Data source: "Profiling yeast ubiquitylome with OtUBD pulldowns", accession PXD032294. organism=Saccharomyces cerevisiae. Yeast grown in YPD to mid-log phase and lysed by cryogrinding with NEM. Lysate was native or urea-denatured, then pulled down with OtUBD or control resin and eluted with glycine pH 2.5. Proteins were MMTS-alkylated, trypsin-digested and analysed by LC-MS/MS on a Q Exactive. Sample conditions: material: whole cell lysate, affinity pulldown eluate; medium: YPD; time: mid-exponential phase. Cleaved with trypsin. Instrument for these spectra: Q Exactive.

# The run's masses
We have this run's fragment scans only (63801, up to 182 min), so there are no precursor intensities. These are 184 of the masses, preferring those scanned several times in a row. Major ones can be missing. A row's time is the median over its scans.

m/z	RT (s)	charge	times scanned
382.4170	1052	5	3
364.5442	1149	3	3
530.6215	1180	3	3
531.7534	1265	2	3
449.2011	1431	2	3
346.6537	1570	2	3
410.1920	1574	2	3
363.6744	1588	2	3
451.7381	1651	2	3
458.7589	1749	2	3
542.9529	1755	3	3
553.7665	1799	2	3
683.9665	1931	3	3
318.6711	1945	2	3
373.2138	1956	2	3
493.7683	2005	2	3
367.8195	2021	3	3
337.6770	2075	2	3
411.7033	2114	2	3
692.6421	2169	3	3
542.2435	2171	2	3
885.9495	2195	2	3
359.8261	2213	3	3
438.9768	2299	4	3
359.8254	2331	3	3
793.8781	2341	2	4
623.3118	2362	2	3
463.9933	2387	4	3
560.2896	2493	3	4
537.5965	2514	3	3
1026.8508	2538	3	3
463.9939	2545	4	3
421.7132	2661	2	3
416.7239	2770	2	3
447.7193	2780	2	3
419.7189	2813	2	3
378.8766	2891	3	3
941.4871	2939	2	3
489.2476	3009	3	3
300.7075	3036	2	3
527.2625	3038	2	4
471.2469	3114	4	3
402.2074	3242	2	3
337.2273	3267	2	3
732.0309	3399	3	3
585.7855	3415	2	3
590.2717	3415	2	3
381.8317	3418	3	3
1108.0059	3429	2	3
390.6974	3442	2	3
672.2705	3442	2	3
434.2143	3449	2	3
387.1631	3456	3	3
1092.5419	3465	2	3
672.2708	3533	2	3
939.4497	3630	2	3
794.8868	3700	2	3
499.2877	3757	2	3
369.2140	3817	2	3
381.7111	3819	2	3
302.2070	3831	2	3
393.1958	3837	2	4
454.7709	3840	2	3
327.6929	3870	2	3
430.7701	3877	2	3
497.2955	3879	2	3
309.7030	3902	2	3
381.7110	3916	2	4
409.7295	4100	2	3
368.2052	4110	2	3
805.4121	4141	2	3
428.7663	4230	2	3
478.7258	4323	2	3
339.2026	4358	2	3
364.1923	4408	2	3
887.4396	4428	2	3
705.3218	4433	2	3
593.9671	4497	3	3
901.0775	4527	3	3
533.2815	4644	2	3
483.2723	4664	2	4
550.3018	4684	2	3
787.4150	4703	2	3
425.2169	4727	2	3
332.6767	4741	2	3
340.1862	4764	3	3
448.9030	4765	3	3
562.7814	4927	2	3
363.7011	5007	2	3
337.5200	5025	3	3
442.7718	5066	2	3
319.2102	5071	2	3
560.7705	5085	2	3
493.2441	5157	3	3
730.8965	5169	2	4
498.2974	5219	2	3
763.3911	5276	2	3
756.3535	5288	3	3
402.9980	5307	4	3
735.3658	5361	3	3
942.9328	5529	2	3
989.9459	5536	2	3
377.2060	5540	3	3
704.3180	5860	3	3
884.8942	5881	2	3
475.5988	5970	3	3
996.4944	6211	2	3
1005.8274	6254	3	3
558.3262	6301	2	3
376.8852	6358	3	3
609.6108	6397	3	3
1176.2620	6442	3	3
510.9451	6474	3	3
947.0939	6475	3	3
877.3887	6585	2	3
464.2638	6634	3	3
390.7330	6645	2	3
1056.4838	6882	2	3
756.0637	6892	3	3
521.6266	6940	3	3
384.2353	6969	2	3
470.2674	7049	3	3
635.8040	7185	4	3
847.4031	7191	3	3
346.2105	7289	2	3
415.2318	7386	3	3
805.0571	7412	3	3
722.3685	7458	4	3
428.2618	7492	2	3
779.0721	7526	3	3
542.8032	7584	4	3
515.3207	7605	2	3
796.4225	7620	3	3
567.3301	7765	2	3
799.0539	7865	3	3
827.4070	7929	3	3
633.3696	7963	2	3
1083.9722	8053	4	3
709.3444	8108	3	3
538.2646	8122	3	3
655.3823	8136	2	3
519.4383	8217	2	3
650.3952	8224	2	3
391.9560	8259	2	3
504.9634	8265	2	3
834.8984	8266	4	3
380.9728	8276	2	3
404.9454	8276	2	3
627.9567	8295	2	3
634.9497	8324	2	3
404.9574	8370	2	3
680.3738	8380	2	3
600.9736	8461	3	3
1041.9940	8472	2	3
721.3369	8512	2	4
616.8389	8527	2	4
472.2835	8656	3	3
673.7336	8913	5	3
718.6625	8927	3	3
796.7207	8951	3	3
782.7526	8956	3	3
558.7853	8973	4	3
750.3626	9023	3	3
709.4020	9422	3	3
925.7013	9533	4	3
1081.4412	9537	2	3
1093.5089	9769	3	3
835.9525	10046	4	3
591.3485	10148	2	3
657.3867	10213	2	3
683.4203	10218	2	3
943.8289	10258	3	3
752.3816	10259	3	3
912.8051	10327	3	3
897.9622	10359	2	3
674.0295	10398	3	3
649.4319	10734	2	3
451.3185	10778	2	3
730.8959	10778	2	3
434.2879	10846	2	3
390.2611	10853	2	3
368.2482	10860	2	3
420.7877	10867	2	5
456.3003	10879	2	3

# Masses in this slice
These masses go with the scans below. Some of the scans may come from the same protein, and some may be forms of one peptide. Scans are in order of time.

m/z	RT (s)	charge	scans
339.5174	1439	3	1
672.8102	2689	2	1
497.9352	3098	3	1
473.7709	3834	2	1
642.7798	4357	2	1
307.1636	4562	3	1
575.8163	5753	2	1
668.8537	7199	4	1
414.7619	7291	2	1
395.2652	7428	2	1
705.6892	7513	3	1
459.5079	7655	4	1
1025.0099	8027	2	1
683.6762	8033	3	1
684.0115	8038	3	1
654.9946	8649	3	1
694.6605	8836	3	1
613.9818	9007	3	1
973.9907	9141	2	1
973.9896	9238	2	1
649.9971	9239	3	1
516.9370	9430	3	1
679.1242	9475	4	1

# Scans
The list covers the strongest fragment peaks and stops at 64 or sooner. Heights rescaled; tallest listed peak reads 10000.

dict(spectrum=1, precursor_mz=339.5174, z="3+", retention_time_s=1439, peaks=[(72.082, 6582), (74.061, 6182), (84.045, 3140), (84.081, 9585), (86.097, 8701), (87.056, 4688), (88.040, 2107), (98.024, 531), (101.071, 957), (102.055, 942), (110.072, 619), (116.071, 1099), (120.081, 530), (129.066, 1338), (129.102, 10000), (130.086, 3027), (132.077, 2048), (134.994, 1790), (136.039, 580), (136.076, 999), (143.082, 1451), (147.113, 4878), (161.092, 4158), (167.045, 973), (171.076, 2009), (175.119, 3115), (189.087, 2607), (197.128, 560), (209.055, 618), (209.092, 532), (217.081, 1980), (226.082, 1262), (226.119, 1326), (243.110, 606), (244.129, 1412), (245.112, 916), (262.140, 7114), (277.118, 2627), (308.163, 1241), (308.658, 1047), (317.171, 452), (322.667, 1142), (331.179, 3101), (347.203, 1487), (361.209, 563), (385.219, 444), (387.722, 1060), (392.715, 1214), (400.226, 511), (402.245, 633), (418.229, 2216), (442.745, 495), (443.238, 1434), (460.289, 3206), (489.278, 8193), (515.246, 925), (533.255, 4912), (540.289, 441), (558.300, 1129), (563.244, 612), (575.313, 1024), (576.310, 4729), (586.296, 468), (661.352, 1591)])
Proposed sequence: NQIKDGVDK (0.99)
Interpreted peaks: [(147.113, "y1"), (74.061, "y1^2"), (262.140, "y2"), (361.209, "y3"), (418.229, "y4"), (533.255, "y5"), (661.352, "y6"), (331.179, "y6^2"), (387.722, "y7^2"), (243.110, "b2"), (129.102, "y1-18"), (130.086, "y1-17"), (244.129, "y2-18"), (245.112, "y2-17"), (515.246, "y5-18"), (322.667, "y6-17^2"), (442.745, "y8-18^2"), (443.238, "y8-17^2"), (226.082, "b2-17"), (87.056, "a1"), (72.082, "imm. V"), (84.045, "imm. Q-17"), (84.081, "imm. K-17"), (86.097, "imm. L/I"), (88.040, "imm. D"), (101.071, "imm. Q")]

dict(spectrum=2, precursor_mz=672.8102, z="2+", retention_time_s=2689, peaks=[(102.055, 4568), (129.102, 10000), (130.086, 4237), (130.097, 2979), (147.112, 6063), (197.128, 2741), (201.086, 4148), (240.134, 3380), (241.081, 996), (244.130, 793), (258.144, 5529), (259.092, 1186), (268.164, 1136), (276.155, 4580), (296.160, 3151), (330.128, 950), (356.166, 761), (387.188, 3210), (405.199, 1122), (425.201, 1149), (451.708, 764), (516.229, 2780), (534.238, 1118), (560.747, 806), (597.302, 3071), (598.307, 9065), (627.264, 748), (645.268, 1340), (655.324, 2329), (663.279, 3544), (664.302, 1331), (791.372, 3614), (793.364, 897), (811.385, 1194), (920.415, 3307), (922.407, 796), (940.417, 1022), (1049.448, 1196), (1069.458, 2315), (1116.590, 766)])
Proposed sequence: [-17.0265]-QLAEEKEEEEK (0.99)
Interpreted peaks: [(147.112, "y1"), (276.155, "y2"), (405.199, "y3"), (534.238, "y4"), (663.279, "y5"), (791.372, "y6"), (920.415, "y7"), (1049.448, "y8"), (560.747, "y9^2"), (296.160, "b3"), (425.201, "b4"), (811.385, "b7"), (940.417, "b8"), (1069.458, "b9"), (129.102, "y1-18"), (130.086, "y1-17"), (258.144, "y2-18"), (387.188, "y3-18"), (516.229, "y4-18"), (645.268, "y5-18"), (451.708, "y7-18^2"), (793.364, "b7-18"), (922.407, "b8-18"), (197.128, "a2"), (268.164, "a3"), (664.302, "precursor-17^2"), (201.086, "internal-AE"), (241.081, "internal-EE-18"), (259.092, "internal-EE"), (330.128, "internal-AEE"), (102.055, "imm. E")]

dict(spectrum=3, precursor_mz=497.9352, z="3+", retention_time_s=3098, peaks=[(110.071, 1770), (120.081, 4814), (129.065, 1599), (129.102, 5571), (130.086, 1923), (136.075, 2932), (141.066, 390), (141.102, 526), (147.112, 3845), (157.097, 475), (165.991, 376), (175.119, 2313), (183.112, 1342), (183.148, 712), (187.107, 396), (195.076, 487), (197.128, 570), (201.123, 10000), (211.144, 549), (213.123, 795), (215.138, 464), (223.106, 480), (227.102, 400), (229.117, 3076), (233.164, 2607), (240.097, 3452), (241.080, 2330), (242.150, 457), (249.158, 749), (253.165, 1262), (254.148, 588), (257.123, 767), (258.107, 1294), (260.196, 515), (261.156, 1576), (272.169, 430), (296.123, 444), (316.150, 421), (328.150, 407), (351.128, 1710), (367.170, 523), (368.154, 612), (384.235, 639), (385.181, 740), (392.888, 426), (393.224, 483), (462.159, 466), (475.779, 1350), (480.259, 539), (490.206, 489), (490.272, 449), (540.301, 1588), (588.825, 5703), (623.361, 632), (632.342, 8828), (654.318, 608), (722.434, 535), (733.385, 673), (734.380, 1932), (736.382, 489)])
Proposed sequence: ISDEVRRDFLNK (0.55)
Interpreted peaks: [(147.112, "y1"), (261.156, "y2"), (588.825, "y9^2"), (392.888, "y9^3"), (201.123, "b2"), (316.150, "b3"), (129.102, "y1-18"), (130.086, "y1-17"), (183.112, "b2-18"), (120.081, "imm. F"), (393.224, "y9^3+i")]

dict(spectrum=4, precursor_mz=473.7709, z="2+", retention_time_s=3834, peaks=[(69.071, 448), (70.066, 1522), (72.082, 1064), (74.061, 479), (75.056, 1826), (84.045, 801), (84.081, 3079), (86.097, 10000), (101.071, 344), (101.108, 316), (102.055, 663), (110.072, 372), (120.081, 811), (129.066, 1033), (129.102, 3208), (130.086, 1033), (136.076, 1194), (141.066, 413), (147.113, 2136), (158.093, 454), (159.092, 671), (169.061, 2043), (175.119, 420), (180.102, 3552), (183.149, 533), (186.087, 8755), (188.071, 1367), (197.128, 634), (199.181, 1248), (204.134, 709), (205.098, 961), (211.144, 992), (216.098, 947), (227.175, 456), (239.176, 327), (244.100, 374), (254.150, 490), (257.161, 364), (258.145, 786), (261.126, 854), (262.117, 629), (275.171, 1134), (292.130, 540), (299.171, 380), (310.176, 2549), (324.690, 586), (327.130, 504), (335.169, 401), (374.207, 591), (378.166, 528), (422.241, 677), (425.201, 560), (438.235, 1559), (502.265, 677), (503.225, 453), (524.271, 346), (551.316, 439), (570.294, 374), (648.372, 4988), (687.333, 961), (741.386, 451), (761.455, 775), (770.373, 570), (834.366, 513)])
Proposed sequence: GQIPLYQK (0.99)
Interpreted peaks: [(147.113, "y1"), (275.171, "y2"), (438.235, "y3"), (551.316, "y4"), (648.372, "y5"), (324.690, "y5^2"), (761.455, "y6"), (186.087, "b2"), (299.171, "b3"), (129.102, "y1-18"), (130.086, "y1-17"), (257.161, "y2-18"), (258.145, "y2-17"), (169.061, "b2-17"), (158.093, "a2"), (183.149, "internal-IP-28"), (211.144, "internal-IP"), (292.130, "internal-YQ"), (374.207, "internal-PLY"), (502.265, "internal-PLYQ"), (70.066, "imm. P"), (84.045, "imm. Q-17"), (84.081, "imm. K-17"), (86.097, "imm. L/I"), (101.071, "imm. Q"), (101.108, "imm. K"), (136.076, "imm. Y")]

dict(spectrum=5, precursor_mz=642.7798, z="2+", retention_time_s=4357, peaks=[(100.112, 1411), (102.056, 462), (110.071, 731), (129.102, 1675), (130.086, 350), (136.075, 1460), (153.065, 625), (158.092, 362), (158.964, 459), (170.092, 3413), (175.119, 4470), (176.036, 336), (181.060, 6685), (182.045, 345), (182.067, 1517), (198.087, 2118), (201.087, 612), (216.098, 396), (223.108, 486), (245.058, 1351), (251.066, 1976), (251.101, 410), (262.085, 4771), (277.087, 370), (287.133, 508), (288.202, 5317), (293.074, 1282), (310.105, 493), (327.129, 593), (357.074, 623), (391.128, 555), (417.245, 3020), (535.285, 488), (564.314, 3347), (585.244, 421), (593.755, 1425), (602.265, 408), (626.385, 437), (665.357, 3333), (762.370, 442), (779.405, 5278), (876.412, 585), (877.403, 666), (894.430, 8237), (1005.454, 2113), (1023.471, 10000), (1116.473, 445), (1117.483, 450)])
Proposed sequence: NM[+15.9949]EDNTFELR (0.99)
Interpreted peaks: [(175.119, "y1"), (288.202, "y2"), (417.245, "y3"), (564.314, "y4"), (665.357, "y5"), (779.405, "y6"), (894.430, "y7"), (1023.471, "y8"), (262.085, "b2"), (391.128, "b3"), (158.092, "y1-17"), (762.370, "y6-17"), (876.412, "y7-18"), (877.403, "y7-17"), (1005.454, "y8-18"), (198.087, "b2-64"), (245.058, "b2-17"), (327.129, "b3-64"), (216.098, "internal-NT"), (277.087, "internal-M[+15.9949]E"), (102.056, "imm. E")]

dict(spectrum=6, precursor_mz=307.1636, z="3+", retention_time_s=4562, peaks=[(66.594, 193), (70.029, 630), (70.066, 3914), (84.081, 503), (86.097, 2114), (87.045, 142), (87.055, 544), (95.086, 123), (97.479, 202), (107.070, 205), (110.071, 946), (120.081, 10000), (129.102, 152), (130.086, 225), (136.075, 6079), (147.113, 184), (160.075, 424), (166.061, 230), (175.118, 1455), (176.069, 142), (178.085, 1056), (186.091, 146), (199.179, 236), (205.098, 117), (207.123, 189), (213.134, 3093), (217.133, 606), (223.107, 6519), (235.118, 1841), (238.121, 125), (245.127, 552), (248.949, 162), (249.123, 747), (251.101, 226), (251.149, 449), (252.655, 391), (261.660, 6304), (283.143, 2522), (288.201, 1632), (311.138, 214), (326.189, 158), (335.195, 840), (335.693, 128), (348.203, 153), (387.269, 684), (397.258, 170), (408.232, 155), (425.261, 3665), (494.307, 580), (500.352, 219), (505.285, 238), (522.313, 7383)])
Proposed sequence: SYFPHLR (0.99)
Interpreted peaks: [(175.118, "y1"), (288.201, "y2"), (425.261, "y3"), (213.134, "y3^2"), (522.313, "y4"), (261.660, "y4^2"), (335.195, "y5^2"), (251.101, "b2"), (408.232, "y3-17"), (505.285, "y4-17"), (223.107, "a2"), (207.123, "internal-PH-28"), (217.133, "internal-FP-28"), (235.118, "internal-PH"), (245.127, "internal-FP"), (251.149, "internal-HL"), (283.143, "internal-YF-28"), (311.138, "internal-YF"), (348.203, "internal-PHL"), (70.066, "imm. P"), (86.097, "imm. L/I"), (110.071, "imm. H"), (120.081, "imm. F"), (136.075, "imm. Y")]

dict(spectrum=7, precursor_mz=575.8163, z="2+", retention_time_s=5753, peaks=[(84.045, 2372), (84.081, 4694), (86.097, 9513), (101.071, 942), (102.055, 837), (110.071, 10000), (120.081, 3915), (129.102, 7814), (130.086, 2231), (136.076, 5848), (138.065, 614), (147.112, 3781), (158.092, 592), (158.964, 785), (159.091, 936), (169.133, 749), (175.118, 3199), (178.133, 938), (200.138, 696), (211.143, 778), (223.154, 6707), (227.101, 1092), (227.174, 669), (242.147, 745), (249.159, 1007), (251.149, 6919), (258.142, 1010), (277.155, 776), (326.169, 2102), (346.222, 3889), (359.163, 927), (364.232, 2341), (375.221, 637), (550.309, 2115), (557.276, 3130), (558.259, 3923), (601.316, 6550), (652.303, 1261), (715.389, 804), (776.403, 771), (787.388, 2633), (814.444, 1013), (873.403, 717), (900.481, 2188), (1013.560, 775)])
Proposed sequence: HLLWPEVEK (0.99)
Interpreted peaks: [(147.112, "y1"), (375.221, "y3"), (601.316, "y5"), (787.388, "y6"), (900.481, "y7"), (1013.560, "y8"), (251.149, "b2"), (364.232, "b3"), (550.309, "b4"), (776.403, "b6"), (129.102, "y1-18"), (130.086, "y1-17"), (258.142, "y2-18"), (346.222, "b3-18"), (223.154, "a2"), (227.101, "internal-PE"), (227.174, "internal-LL"), (326.169, "internal-PEV"), (84.045, "imm. E-18"), (84.081, "imm. K-17"), (86.097, "imm. L/I"), (102.055, "imm. E"), (110.071, "imm. H"), (159.091, "imm. W")]

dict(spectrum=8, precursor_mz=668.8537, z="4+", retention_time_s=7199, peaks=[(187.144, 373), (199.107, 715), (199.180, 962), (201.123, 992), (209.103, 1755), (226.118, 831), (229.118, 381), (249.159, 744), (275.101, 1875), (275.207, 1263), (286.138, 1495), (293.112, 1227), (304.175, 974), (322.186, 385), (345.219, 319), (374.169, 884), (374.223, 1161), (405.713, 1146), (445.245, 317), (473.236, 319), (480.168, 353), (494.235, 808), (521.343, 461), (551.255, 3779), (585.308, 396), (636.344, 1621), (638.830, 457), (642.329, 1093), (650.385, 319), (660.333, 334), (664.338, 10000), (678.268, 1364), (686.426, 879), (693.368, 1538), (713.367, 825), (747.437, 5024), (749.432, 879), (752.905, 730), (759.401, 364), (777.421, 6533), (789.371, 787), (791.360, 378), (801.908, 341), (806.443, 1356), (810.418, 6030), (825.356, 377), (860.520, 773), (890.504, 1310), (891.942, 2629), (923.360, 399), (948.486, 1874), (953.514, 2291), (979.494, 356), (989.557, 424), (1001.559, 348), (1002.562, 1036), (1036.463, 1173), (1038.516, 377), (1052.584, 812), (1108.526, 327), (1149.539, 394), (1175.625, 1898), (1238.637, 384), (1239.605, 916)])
Proposed sequence: HALGN[+0.9840]GIILYDSNKGEELPEFVKK (0.95)
Interpreted peaks: [(275.207, "y2"), (521.343, "y4"), (650.385, "y5"), (747.437, "y6"), (374.223, "y6^2"), (860.520, "y7"), (989.557, "y8"), (1175.625, "y10"), (752.905, "y13^2"), (810.418, "y14^2"), (891.942, "y15^2"), (948.486, "y16^2"), (209.103, "b2"), (322.186, "b3"), (494.235, "b5"), (551.255, "b6"), (664.338, "b7"), (777.421, "b8"), (890.504, "b9"), (801.908, "y14-17^2"), (304.175, "b3-18"), (636.344, "a7"), (749.432, "a8"), (286.138, "internal-LGN[+0.9840]"), (374.169, "internal-PEF"), (473.236, "internal-PEFV"), (480.168, "internal-YDSN")]

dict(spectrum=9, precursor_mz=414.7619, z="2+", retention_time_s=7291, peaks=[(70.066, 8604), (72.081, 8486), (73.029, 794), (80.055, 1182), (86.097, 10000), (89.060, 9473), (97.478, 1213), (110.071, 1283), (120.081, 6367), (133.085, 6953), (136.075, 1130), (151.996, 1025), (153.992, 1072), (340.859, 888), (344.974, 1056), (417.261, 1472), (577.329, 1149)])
Proposed sequence: no peptide assigned

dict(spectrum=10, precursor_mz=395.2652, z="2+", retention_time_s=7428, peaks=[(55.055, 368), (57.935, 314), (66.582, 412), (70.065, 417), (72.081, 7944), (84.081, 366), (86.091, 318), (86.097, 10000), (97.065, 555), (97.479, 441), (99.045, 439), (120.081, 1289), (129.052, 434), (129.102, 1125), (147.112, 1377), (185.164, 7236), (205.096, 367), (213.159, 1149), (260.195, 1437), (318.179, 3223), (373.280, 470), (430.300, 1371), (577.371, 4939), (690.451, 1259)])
Proposed sequence: VIFGLLK (0.99)
Interpreted peaks: [(147.112, "y1"), (260.195, "y2"), (373.280, "y3"), (430.300, "y4"), (577.371, "y5"), (690.451, "y6"), (213.159, "b2"), (129.102, "y1-18"), (185.164, "a2"), (205.096, "internal-FG"), (318.179, "internal-IFG"), (72.081, "imm. V"), (84.081, "imm. K-17"), (86.097, "imm. L/I"), (120.081, "imm. F")]

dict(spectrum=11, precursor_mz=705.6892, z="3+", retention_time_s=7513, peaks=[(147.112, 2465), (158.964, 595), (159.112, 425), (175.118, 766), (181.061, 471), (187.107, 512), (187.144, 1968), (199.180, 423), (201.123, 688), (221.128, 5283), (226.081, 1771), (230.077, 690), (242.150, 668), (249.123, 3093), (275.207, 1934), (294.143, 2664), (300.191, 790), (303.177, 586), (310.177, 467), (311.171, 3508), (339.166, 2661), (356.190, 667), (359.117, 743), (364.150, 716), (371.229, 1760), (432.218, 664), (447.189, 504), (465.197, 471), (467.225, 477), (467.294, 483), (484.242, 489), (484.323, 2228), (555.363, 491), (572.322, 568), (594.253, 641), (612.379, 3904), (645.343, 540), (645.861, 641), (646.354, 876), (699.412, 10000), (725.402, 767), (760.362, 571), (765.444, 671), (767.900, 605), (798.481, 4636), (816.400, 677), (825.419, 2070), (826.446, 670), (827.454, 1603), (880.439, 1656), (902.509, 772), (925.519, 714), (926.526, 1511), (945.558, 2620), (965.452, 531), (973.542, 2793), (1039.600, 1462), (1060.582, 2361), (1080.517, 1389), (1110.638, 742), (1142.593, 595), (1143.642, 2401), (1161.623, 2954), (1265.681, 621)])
Proposed sequence: [-17.0265]-QNIQNDEFGLAHEFTIKK (0.99)
Interpreted peaks: [(147.112, "y1"), (275.207, "y2"), (765.444, "y6"), (902.509, "y7"), (973.542, "y8"), (1143.642, "y10"), (572.322, "y10^2"), (645.861, "y11^2"), (767.900, "y13^2"), (226.081, "b2"), (339.166, "b3"), (467.225, "b4"), (816.400, "y14-17^2"), (880.439, "y15-17^2"), (311.171, "a3"), (242.150, "internal-GLA"), (356.190, "internal-NIQ"), (359.117, "internal-NDE")]
Likely co-fragmented peptide: TFTDFVSGAPIVR, 2+, precursor 705.38. Ions: y1 175.118, b2 249.123, b4 465.197, y4 484.323, y5 555.363, y6 612.379, y7 699.412, y8 798.481, y11 1161.623

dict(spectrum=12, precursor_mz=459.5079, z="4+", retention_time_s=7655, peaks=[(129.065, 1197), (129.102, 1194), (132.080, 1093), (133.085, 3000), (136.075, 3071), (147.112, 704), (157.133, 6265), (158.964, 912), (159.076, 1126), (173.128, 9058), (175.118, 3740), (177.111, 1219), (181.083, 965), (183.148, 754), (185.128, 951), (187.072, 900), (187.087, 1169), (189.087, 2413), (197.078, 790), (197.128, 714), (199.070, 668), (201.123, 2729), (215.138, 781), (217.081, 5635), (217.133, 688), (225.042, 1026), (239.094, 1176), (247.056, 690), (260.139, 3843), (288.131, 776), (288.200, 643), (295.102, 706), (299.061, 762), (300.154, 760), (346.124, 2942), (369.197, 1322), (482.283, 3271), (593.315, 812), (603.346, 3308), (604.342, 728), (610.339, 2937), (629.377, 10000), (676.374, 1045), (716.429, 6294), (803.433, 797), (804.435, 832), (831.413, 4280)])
Proposed sequence: ALDAIMRPFPIQIHGR (0.90)
Interpreted peaks: [(175.118, "y1"), (369.197, "y3"), (482.283, "y4"), (610.339, "y5"), (676.374, "y11^2"), (185.128, "b2"), (300.154, "b3"), (593.315, "y5-17"), (604.342, "b11-18^2"), (157.133, "a2")]

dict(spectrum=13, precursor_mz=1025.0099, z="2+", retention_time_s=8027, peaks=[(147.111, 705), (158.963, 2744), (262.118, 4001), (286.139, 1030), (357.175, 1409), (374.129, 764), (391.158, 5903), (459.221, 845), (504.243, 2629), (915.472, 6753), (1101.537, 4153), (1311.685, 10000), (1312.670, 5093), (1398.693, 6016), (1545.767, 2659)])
Proposed sequence: FNELFSPIGEPTQEEALK (0.90)
Interpreted peaks: [(147.111, "y1"), (915.472, "y8"), (1101.537, "y10"), (1311.685, "y12"), (1398.693, "y13"), (1545.767, "y14"), (262.118, "b2"), (391.158, "b3"), (504.243, "b4"), (374.129, "b3-17"), (357.175, "internal-NEL")]

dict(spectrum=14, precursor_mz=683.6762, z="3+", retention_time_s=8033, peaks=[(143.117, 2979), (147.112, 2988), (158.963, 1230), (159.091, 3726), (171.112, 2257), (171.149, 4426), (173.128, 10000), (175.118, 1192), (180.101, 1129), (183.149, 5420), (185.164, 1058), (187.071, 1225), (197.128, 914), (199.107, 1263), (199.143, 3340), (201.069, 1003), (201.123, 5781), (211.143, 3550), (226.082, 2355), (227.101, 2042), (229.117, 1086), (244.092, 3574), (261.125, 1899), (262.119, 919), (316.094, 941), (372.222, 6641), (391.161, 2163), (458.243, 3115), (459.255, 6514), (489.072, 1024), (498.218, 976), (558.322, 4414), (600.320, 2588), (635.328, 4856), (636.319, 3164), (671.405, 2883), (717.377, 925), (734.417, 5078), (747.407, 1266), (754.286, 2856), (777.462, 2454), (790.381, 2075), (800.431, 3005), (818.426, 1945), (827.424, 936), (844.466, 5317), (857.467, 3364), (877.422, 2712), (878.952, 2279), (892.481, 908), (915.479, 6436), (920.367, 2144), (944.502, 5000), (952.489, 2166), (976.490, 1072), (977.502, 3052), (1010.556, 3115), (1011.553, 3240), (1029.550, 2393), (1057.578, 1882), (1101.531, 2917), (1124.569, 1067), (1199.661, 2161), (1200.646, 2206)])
Same neutral mass as scan 13, at another charge and at about the same time. The peaks in common include scan 13's b2, b3, y1 and y8.
Proposed sequence: FNELFSPIGEPTQEEALK (0.90)
Interpreted peaks: [(147.112, "y1"), (717.377, "y6"), (818.426, "y7"), (915.479, "y8"), (458.243, "y8^2"), (262.119, "b2"), (391.161, "b3")]

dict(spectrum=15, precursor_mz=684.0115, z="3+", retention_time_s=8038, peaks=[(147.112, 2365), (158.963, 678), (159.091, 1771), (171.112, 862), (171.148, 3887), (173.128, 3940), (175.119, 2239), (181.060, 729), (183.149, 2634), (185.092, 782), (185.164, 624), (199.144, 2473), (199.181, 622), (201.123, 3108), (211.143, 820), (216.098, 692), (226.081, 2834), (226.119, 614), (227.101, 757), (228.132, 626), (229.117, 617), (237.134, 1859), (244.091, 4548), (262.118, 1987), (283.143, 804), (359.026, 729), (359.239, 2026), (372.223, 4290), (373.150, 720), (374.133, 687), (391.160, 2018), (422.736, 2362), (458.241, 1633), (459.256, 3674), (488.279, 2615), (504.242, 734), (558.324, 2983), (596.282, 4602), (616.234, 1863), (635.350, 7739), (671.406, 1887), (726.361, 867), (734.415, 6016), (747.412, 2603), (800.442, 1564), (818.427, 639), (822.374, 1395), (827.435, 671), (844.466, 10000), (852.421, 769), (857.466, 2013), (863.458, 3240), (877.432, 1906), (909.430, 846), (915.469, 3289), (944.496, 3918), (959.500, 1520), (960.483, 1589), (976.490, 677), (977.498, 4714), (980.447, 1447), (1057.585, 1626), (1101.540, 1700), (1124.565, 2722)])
Proposed sequence: FNELFSPIGEPTQEEALK selected as M+1 (0.90)
Interpreted peaks: [(147.112, "y1"), (818.427, "y7"), (915.469, "y8"), (458.241, "y8^2"), (1101.540, "y10"), (262.118, "b2"), (391.160, "b3"), (504.242, "b4"), (373.150, "b3-18"), (374.133, "b3-17")]

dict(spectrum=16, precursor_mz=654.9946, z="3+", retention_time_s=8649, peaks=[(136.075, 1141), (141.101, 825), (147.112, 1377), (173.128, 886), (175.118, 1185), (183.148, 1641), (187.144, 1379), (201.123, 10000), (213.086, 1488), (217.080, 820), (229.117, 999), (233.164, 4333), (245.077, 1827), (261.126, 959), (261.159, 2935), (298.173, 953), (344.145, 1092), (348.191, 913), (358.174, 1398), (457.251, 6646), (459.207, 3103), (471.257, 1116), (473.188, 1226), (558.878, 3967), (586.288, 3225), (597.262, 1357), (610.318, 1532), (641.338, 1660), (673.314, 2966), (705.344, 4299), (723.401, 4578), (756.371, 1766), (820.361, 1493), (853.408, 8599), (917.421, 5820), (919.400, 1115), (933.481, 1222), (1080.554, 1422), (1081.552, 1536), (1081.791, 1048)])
Proposed sequence: FISPIM[+15.9949]LDIPDTM[+15.9949]PNAR (0.99)
Interpreted peaks: [(175.118, "y1"), (457.251, "y4"), (705.344, "y6"), (820.361, "y7"), (917.421, "y8"), (459.207, "y8^2"), (261.159, "b2"), (348.191, "b3"), (933.481, "b8"), (641.338, "y6-64"), (233.164, "a2"), (298.173, "internal-ISP"), (586.288, "internal-PIM[+15.9949]LD")]

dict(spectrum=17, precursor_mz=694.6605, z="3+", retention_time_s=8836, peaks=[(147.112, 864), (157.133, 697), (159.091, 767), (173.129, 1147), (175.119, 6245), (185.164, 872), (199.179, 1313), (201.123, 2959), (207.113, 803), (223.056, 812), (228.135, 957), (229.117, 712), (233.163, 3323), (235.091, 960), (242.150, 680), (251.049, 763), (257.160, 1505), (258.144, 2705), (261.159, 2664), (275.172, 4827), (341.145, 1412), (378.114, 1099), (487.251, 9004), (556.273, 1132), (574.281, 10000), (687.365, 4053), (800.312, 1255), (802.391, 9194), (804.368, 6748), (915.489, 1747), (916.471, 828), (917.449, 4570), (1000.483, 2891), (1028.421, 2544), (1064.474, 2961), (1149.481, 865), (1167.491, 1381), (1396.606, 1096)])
Proposed sequence: LYGHGFEITC[+45.9877]LDISPDQK (0.99)
Interpreted peaks: [(147.112, "y1"), (275.172, "y2"), (487.251, "y4"), (574.281, "y5"), (687.365, "y6"), (802.391, "y7"), (1064.474, "y9"), (804.368, "b7"), (917.449, "b8"), (1167.491, "b10"), (257.160, "y2-18"), (258.144, "y2-17"), (556.273, "y5-18"), (1000.483, "b9-18"), (1149.481, "b10-18"), (173.129, "internal-IS-28"), (201.123, "internal-IS"), (223.056, "internal-TC[+45.9877]-28"), (229.117, "internal-LD"), (251.049, "internal-TC[+45.9877]"), (341.145, "internal-PDQ"), (378.114, "internal-C[+45.9877]LD")]

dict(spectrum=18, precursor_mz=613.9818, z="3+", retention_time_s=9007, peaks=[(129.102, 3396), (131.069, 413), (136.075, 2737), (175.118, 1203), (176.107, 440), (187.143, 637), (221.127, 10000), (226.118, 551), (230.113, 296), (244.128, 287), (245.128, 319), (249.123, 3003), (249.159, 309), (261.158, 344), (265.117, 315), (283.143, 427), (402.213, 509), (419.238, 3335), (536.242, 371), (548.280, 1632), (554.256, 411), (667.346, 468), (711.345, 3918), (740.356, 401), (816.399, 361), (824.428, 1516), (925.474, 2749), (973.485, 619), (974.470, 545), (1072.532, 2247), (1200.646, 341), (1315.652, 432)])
Proposed sequence: TFIYDKFTLYEPFR (0.99)
Interpreted peaks: [(175.118, "y1"), (419.238, "y3"), (548.280, "y4"), (711.345, "y5"), (824.428, "y6"), (925.474, "y7"), (1072.532, "y8"), (1200.646, "y9"), (1315.652, "y10"), (249.123, "b2"), (402.213, "y3-17"), (221.127, "a2"), (244.128, "internal-DK"), (245.128, "internal-PF"), (261.158, "internal-FI"), (554.256, "internal-YDKF"), (136.075, "imm. Y")]

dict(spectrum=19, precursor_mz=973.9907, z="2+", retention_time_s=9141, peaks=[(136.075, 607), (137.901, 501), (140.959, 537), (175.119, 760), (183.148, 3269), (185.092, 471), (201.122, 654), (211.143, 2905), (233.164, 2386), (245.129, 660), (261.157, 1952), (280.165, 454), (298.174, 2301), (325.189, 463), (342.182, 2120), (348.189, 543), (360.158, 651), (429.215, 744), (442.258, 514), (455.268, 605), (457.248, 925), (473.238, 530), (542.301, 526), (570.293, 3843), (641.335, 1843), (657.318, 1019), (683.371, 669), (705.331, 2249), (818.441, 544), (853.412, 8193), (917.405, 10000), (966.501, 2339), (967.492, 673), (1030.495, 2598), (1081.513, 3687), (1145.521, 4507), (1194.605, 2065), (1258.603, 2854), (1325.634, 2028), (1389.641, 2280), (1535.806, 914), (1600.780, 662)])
Against scan 16, this peptide measures about 16.00 Da lighter. Shared peaks include that scan's b2, b3, y1, y4, y6 and y8.
Proposed sequence: FISPIMLDIPDTM[+15.9949]PNAR (0.99)
Interpreted peaks: [(175.119, "y1"), (457.248, "y4"), (705.331, "y6"), (917.405, "y8"), (1030.495, "y9"), (1145.521, "y10"), (1258.603, "y11"), (1389.641, "y12"), (261.157, "b2"), (348.189, "b3"), (641.335, "y6-64"), (853.412, "y8-64"), (1081.513, "y10-64"), (1194.605, "y11-64"), (233.164, "a2"), (280.165, "internal-ISP-18"), (298.174, "internal-ISP"), (342.182, "internal-PIM"), (360.158, "internal-MLD"), (429.215, "internal-SPIM"), (455.268, "internal-PIML"), (473.238, "internal-IMLD"), (570.293, "internal-PIMLD"), (683.371, "internal-PIMLDI")]

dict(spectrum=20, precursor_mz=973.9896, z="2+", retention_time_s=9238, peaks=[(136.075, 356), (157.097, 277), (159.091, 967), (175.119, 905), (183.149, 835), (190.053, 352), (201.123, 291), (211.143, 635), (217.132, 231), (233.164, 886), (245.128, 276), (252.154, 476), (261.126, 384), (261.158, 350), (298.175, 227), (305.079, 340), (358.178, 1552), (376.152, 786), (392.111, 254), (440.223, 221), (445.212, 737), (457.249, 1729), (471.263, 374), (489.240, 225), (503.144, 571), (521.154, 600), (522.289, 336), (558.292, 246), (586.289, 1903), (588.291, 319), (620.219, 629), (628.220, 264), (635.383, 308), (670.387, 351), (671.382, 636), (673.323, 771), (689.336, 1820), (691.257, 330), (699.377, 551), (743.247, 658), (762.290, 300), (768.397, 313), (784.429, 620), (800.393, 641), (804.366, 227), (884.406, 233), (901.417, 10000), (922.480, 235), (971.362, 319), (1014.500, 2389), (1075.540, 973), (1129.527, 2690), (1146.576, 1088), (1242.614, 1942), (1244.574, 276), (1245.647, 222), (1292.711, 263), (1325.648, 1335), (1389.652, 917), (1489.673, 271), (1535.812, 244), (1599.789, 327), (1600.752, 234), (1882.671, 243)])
The same precursor as scan 19, but 2 min later. A modification may sit on another residue here, which would move the fragments between the two sites. Recurring here: scan 19's b2, y1, y4 and y12.
Proposed sequence: FISPIM[+15.9949]LDIPDTMPNAR (0.99)
Interpreted peaks: [(175.119, "y1"), (457.249, "y4"), (588.291, "y5"), (689.336, "y6"), (804.366, "y7"), (901.417, "y8"), (1014.500, "y9"), (1129.527, "y10"), (1242.614, "y11"), (1389.652, "y12"), (1599.789, "y14"), (800.393, "y14^2"), (261.158, "b2"), (440.223, "y4-17"), (1325.648, "y12-64"), (768.397, "y14-64^2"), (233.164, "a2"), (183.149, "internal-PI-28"), (201.123, "internal-IS"), (211.143, "internal-PI"), (261.126, "internal-IM[+15.9949]"), (298.175, "internal-ISP"), (358.178, "internal-PIM[+15.9949]"), (376.152, "internal-M[+15.9949]LD"), (445.212, "internal-SPIM[+15.9949]"), (471.263, "internal-PIM[+15.9949]L"), (489.240, "internal-IM[+15.9949]LD"), (586.289, "internal-PIM[+15.9949]LD"), (699.377, "internal-PIM[+15.9949]LDI")]

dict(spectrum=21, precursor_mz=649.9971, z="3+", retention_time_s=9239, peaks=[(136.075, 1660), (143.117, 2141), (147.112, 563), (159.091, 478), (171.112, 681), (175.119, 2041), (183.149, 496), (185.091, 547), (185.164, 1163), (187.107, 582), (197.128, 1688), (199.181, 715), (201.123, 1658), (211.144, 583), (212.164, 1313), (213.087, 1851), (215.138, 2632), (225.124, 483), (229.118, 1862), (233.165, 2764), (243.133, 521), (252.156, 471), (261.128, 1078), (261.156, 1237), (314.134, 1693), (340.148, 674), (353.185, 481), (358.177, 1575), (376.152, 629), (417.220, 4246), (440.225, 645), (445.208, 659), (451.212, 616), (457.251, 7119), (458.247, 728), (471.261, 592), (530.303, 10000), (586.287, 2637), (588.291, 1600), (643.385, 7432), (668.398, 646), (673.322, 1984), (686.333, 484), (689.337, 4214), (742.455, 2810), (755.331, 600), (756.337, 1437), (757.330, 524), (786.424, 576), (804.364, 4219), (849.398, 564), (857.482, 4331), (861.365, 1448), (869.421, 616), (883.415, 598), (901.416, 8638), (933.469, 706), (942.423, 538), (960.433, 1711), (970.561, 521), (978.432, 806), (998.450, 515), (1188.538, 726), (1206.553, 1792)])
Proposed sequence: FISPIM[+15.9949]LDIPDTMPNAR selected as M+1 (0.99)
Interpreted peaks: [(175.119, "y1"), (457.251, "y4"), (588.291, "y5"), (689.337, "y6"), (804.364, "y7"), (901.416, "y8"), (451.212, "y8^2"), (261.156, "b2"), (933.469, "b8"), (440.225, "y4-17"), (233.165, "a2"), (314.134, "internal-PDT"), (358.177, "internal-PIM[+15.9949]"), (376.152, "internal-M[+15.9949]LD"), (445.208, "internal-SPIM[+15.9949]"), (471.261, "internal-PIM[+15.9949]L"), (586.287, "internal-PIM[+15.9949]LD")]

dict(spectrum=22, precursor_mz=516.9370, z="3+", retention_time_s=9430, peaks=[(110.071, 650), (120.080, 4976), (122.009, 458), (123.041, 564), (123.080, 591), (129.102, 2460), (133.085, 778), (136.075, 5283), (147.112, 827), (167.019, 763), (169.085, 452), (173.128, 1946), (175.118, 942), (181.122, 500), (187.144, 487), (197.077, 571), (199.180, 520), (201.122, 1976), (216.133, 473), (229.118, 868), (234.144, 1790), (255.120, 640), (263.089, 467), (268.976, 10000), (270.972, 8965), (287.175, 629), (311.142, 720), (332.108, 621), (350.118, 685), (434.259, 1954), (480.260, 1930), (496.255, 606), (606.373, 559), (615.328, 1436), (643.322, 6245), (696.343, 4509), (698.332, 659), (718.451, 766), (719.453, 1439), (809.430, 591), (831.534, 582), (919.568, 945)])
Proposed sequence: KGFFYPLC[+45.9877]LSLSK (0.99)
Interpreted peaks: [(147.112, "y1"), (234.144, "y2"), (434.259, "y4"), (696.343, "y6"), (809.430, "y7"), (480.260, "b4"), (643.322, "b5"), (129.102, "y1-18"), (216.133, "y2-18"), (615.328, "a5"), (332.108, "internal-C[+45.9877]LS-18"), (350.118, "internal-C[+45.9877]LS"), (120.080, "imm. F"), (136.075, "imm. Y")]

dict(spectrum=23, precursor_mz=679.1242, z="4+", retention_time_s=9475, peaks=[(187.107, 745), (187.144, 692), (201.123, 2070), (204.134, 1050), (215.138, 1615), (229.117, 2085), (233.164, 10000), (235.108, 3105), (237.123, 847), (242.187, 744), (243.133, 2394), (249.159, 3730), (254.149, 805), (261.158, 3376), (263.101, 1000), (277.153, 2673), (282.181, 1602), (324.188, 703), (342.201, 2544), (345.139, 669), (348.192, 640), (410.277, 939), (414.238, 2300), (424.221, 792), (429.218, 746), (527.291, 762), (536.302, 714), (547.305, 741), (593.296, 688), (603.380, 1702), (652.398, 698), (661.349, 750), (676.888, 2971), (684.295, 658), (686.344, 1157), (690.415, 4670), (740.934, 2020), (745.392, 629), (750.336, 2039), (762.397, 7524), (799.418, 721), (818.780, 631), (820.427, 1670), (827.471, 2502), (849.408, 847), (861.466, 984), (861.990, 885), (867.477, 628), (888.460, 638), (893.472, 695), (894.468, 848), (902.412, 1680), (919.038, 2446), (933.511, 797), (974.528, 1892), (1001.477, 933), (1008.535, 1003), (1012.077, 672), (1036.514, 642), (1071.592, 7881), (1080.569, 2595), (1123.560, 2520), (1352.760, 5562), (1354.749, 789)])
Proposed sequence: IFSTENWLEIKPALPFHSLTITR (0.99)
Interpreted peaks: [(603.380, "y5"), (690.415, "y6"), (827.471, "y7"), (414.238, "y7^2"), (974.528, "y8"), (1071.592, "y9"), (536.302, "y9^2"), (1352.760, "y12"), (676.888, "y12^2"), (740.934, "y13^2"), (861.990, "y15^2"), (867.477, "y22^3"), (261.158, "b2"), (348.192, "b3"), (527.291, "y9-18^2"), (861.466, "b15-18^2"), (233.164, "a2"), (187.144, "internal-LT-28"), (201.123, "internal-SL"), (215.138, "internal-LT"), (235.108, "internal-FS"), (242.187, "internal-IK"), (243.133, "internal-LE"), (282.181, "internal-PAL"), (345.139, "internal-TEN"), (410.277, "internal-IKPA")]

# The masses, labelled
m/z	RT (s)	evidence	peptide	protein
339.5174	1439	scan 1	NQIKDGVDK	VHT1
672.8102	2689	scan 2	[-17.0265]-QLAEEKEEEEK	VPS9
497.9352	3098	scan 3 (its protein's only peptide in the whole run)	ISDEVRRDFLNK (uncertain)	FKH1, if the peptide is right (rests on one peptide)
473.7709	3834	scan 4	GQIPLYQK	SUP45
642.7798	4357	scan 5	NM[+15.9949]EDNTFELR	ELP2
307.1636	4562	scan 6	SYFPHLR	VHT1
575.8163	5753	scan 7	HLLWPEVEK	ELP2
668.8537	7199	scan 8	HALGN[+0.9840]GIILYDSNKGEELPEFVKK	VHT1
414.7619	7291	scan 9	unlabelled	-
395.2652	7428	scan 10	VIFGLLK	VPS9
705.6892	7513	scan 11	[-17.0265]-QNIQNDEFGLAHEFTIKK	ELP2
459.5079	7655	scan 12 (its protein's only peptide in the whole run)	ALDAIMRPFPIQIHGR	EGH1 (rests on one peptide)
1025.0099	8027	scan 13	FNELFSPIGEPTQEEALK	VPS9
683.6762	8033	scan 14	FNELFSPIGEPTQEEALK	VPS9
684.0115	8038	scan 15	FNELFSPIGEPTQEEALK selected as M+1	VPS9
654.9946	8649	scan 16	FISPIM[+15.9949]LDIPDTM[+15.9949]PNAR	VPS9
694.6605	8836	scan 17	LYGHGFEITC[+45.9877]LDISPDQK	ELP2
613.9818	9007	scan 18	TFIYDKFTLYEPFR	VPS9
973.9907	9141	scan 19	FISPIMLDIPDTM[+15.9949]PNAR	VPS9
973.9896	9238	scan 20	FISPIM[+15.9949]LDIPDTMPNAR	VPS9
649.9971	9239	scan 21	FISPIM[+15.9949]LDIPDTMPNAR selected as M+1	VPS9
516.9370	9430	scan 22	KGFFYPLC[+45.9877]LSLSK	ELP2
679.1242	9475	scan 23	IFSTENWLEIKPALPFHSLTITR	ELP2

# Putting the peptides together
- Scans 1, 6 and 8: 3 peptides of Vitamin H transporter (VHT1, P53241). These scans cover residues 10-16, 339-347 and 555-578 of its 593 residues.
- Scans 2, 10, 13, 14, 15, 16, 18, 19, 20 and 21: 5 peptides of Vacuolar protein sorting-associated protein 9 (VPS9, P54787). These scans cover residues 110-123, 185-201, 235-241, 329-339 and 370-387 of its 451 residues.
- Scans 5, 7, 11, 17, 22 and 23: 6 peptides of Elongator complex protein 2 (ELP2, P42935). These scans cover residues 131-160, 545-571, 589-611 and 636-645 of its 788 residues.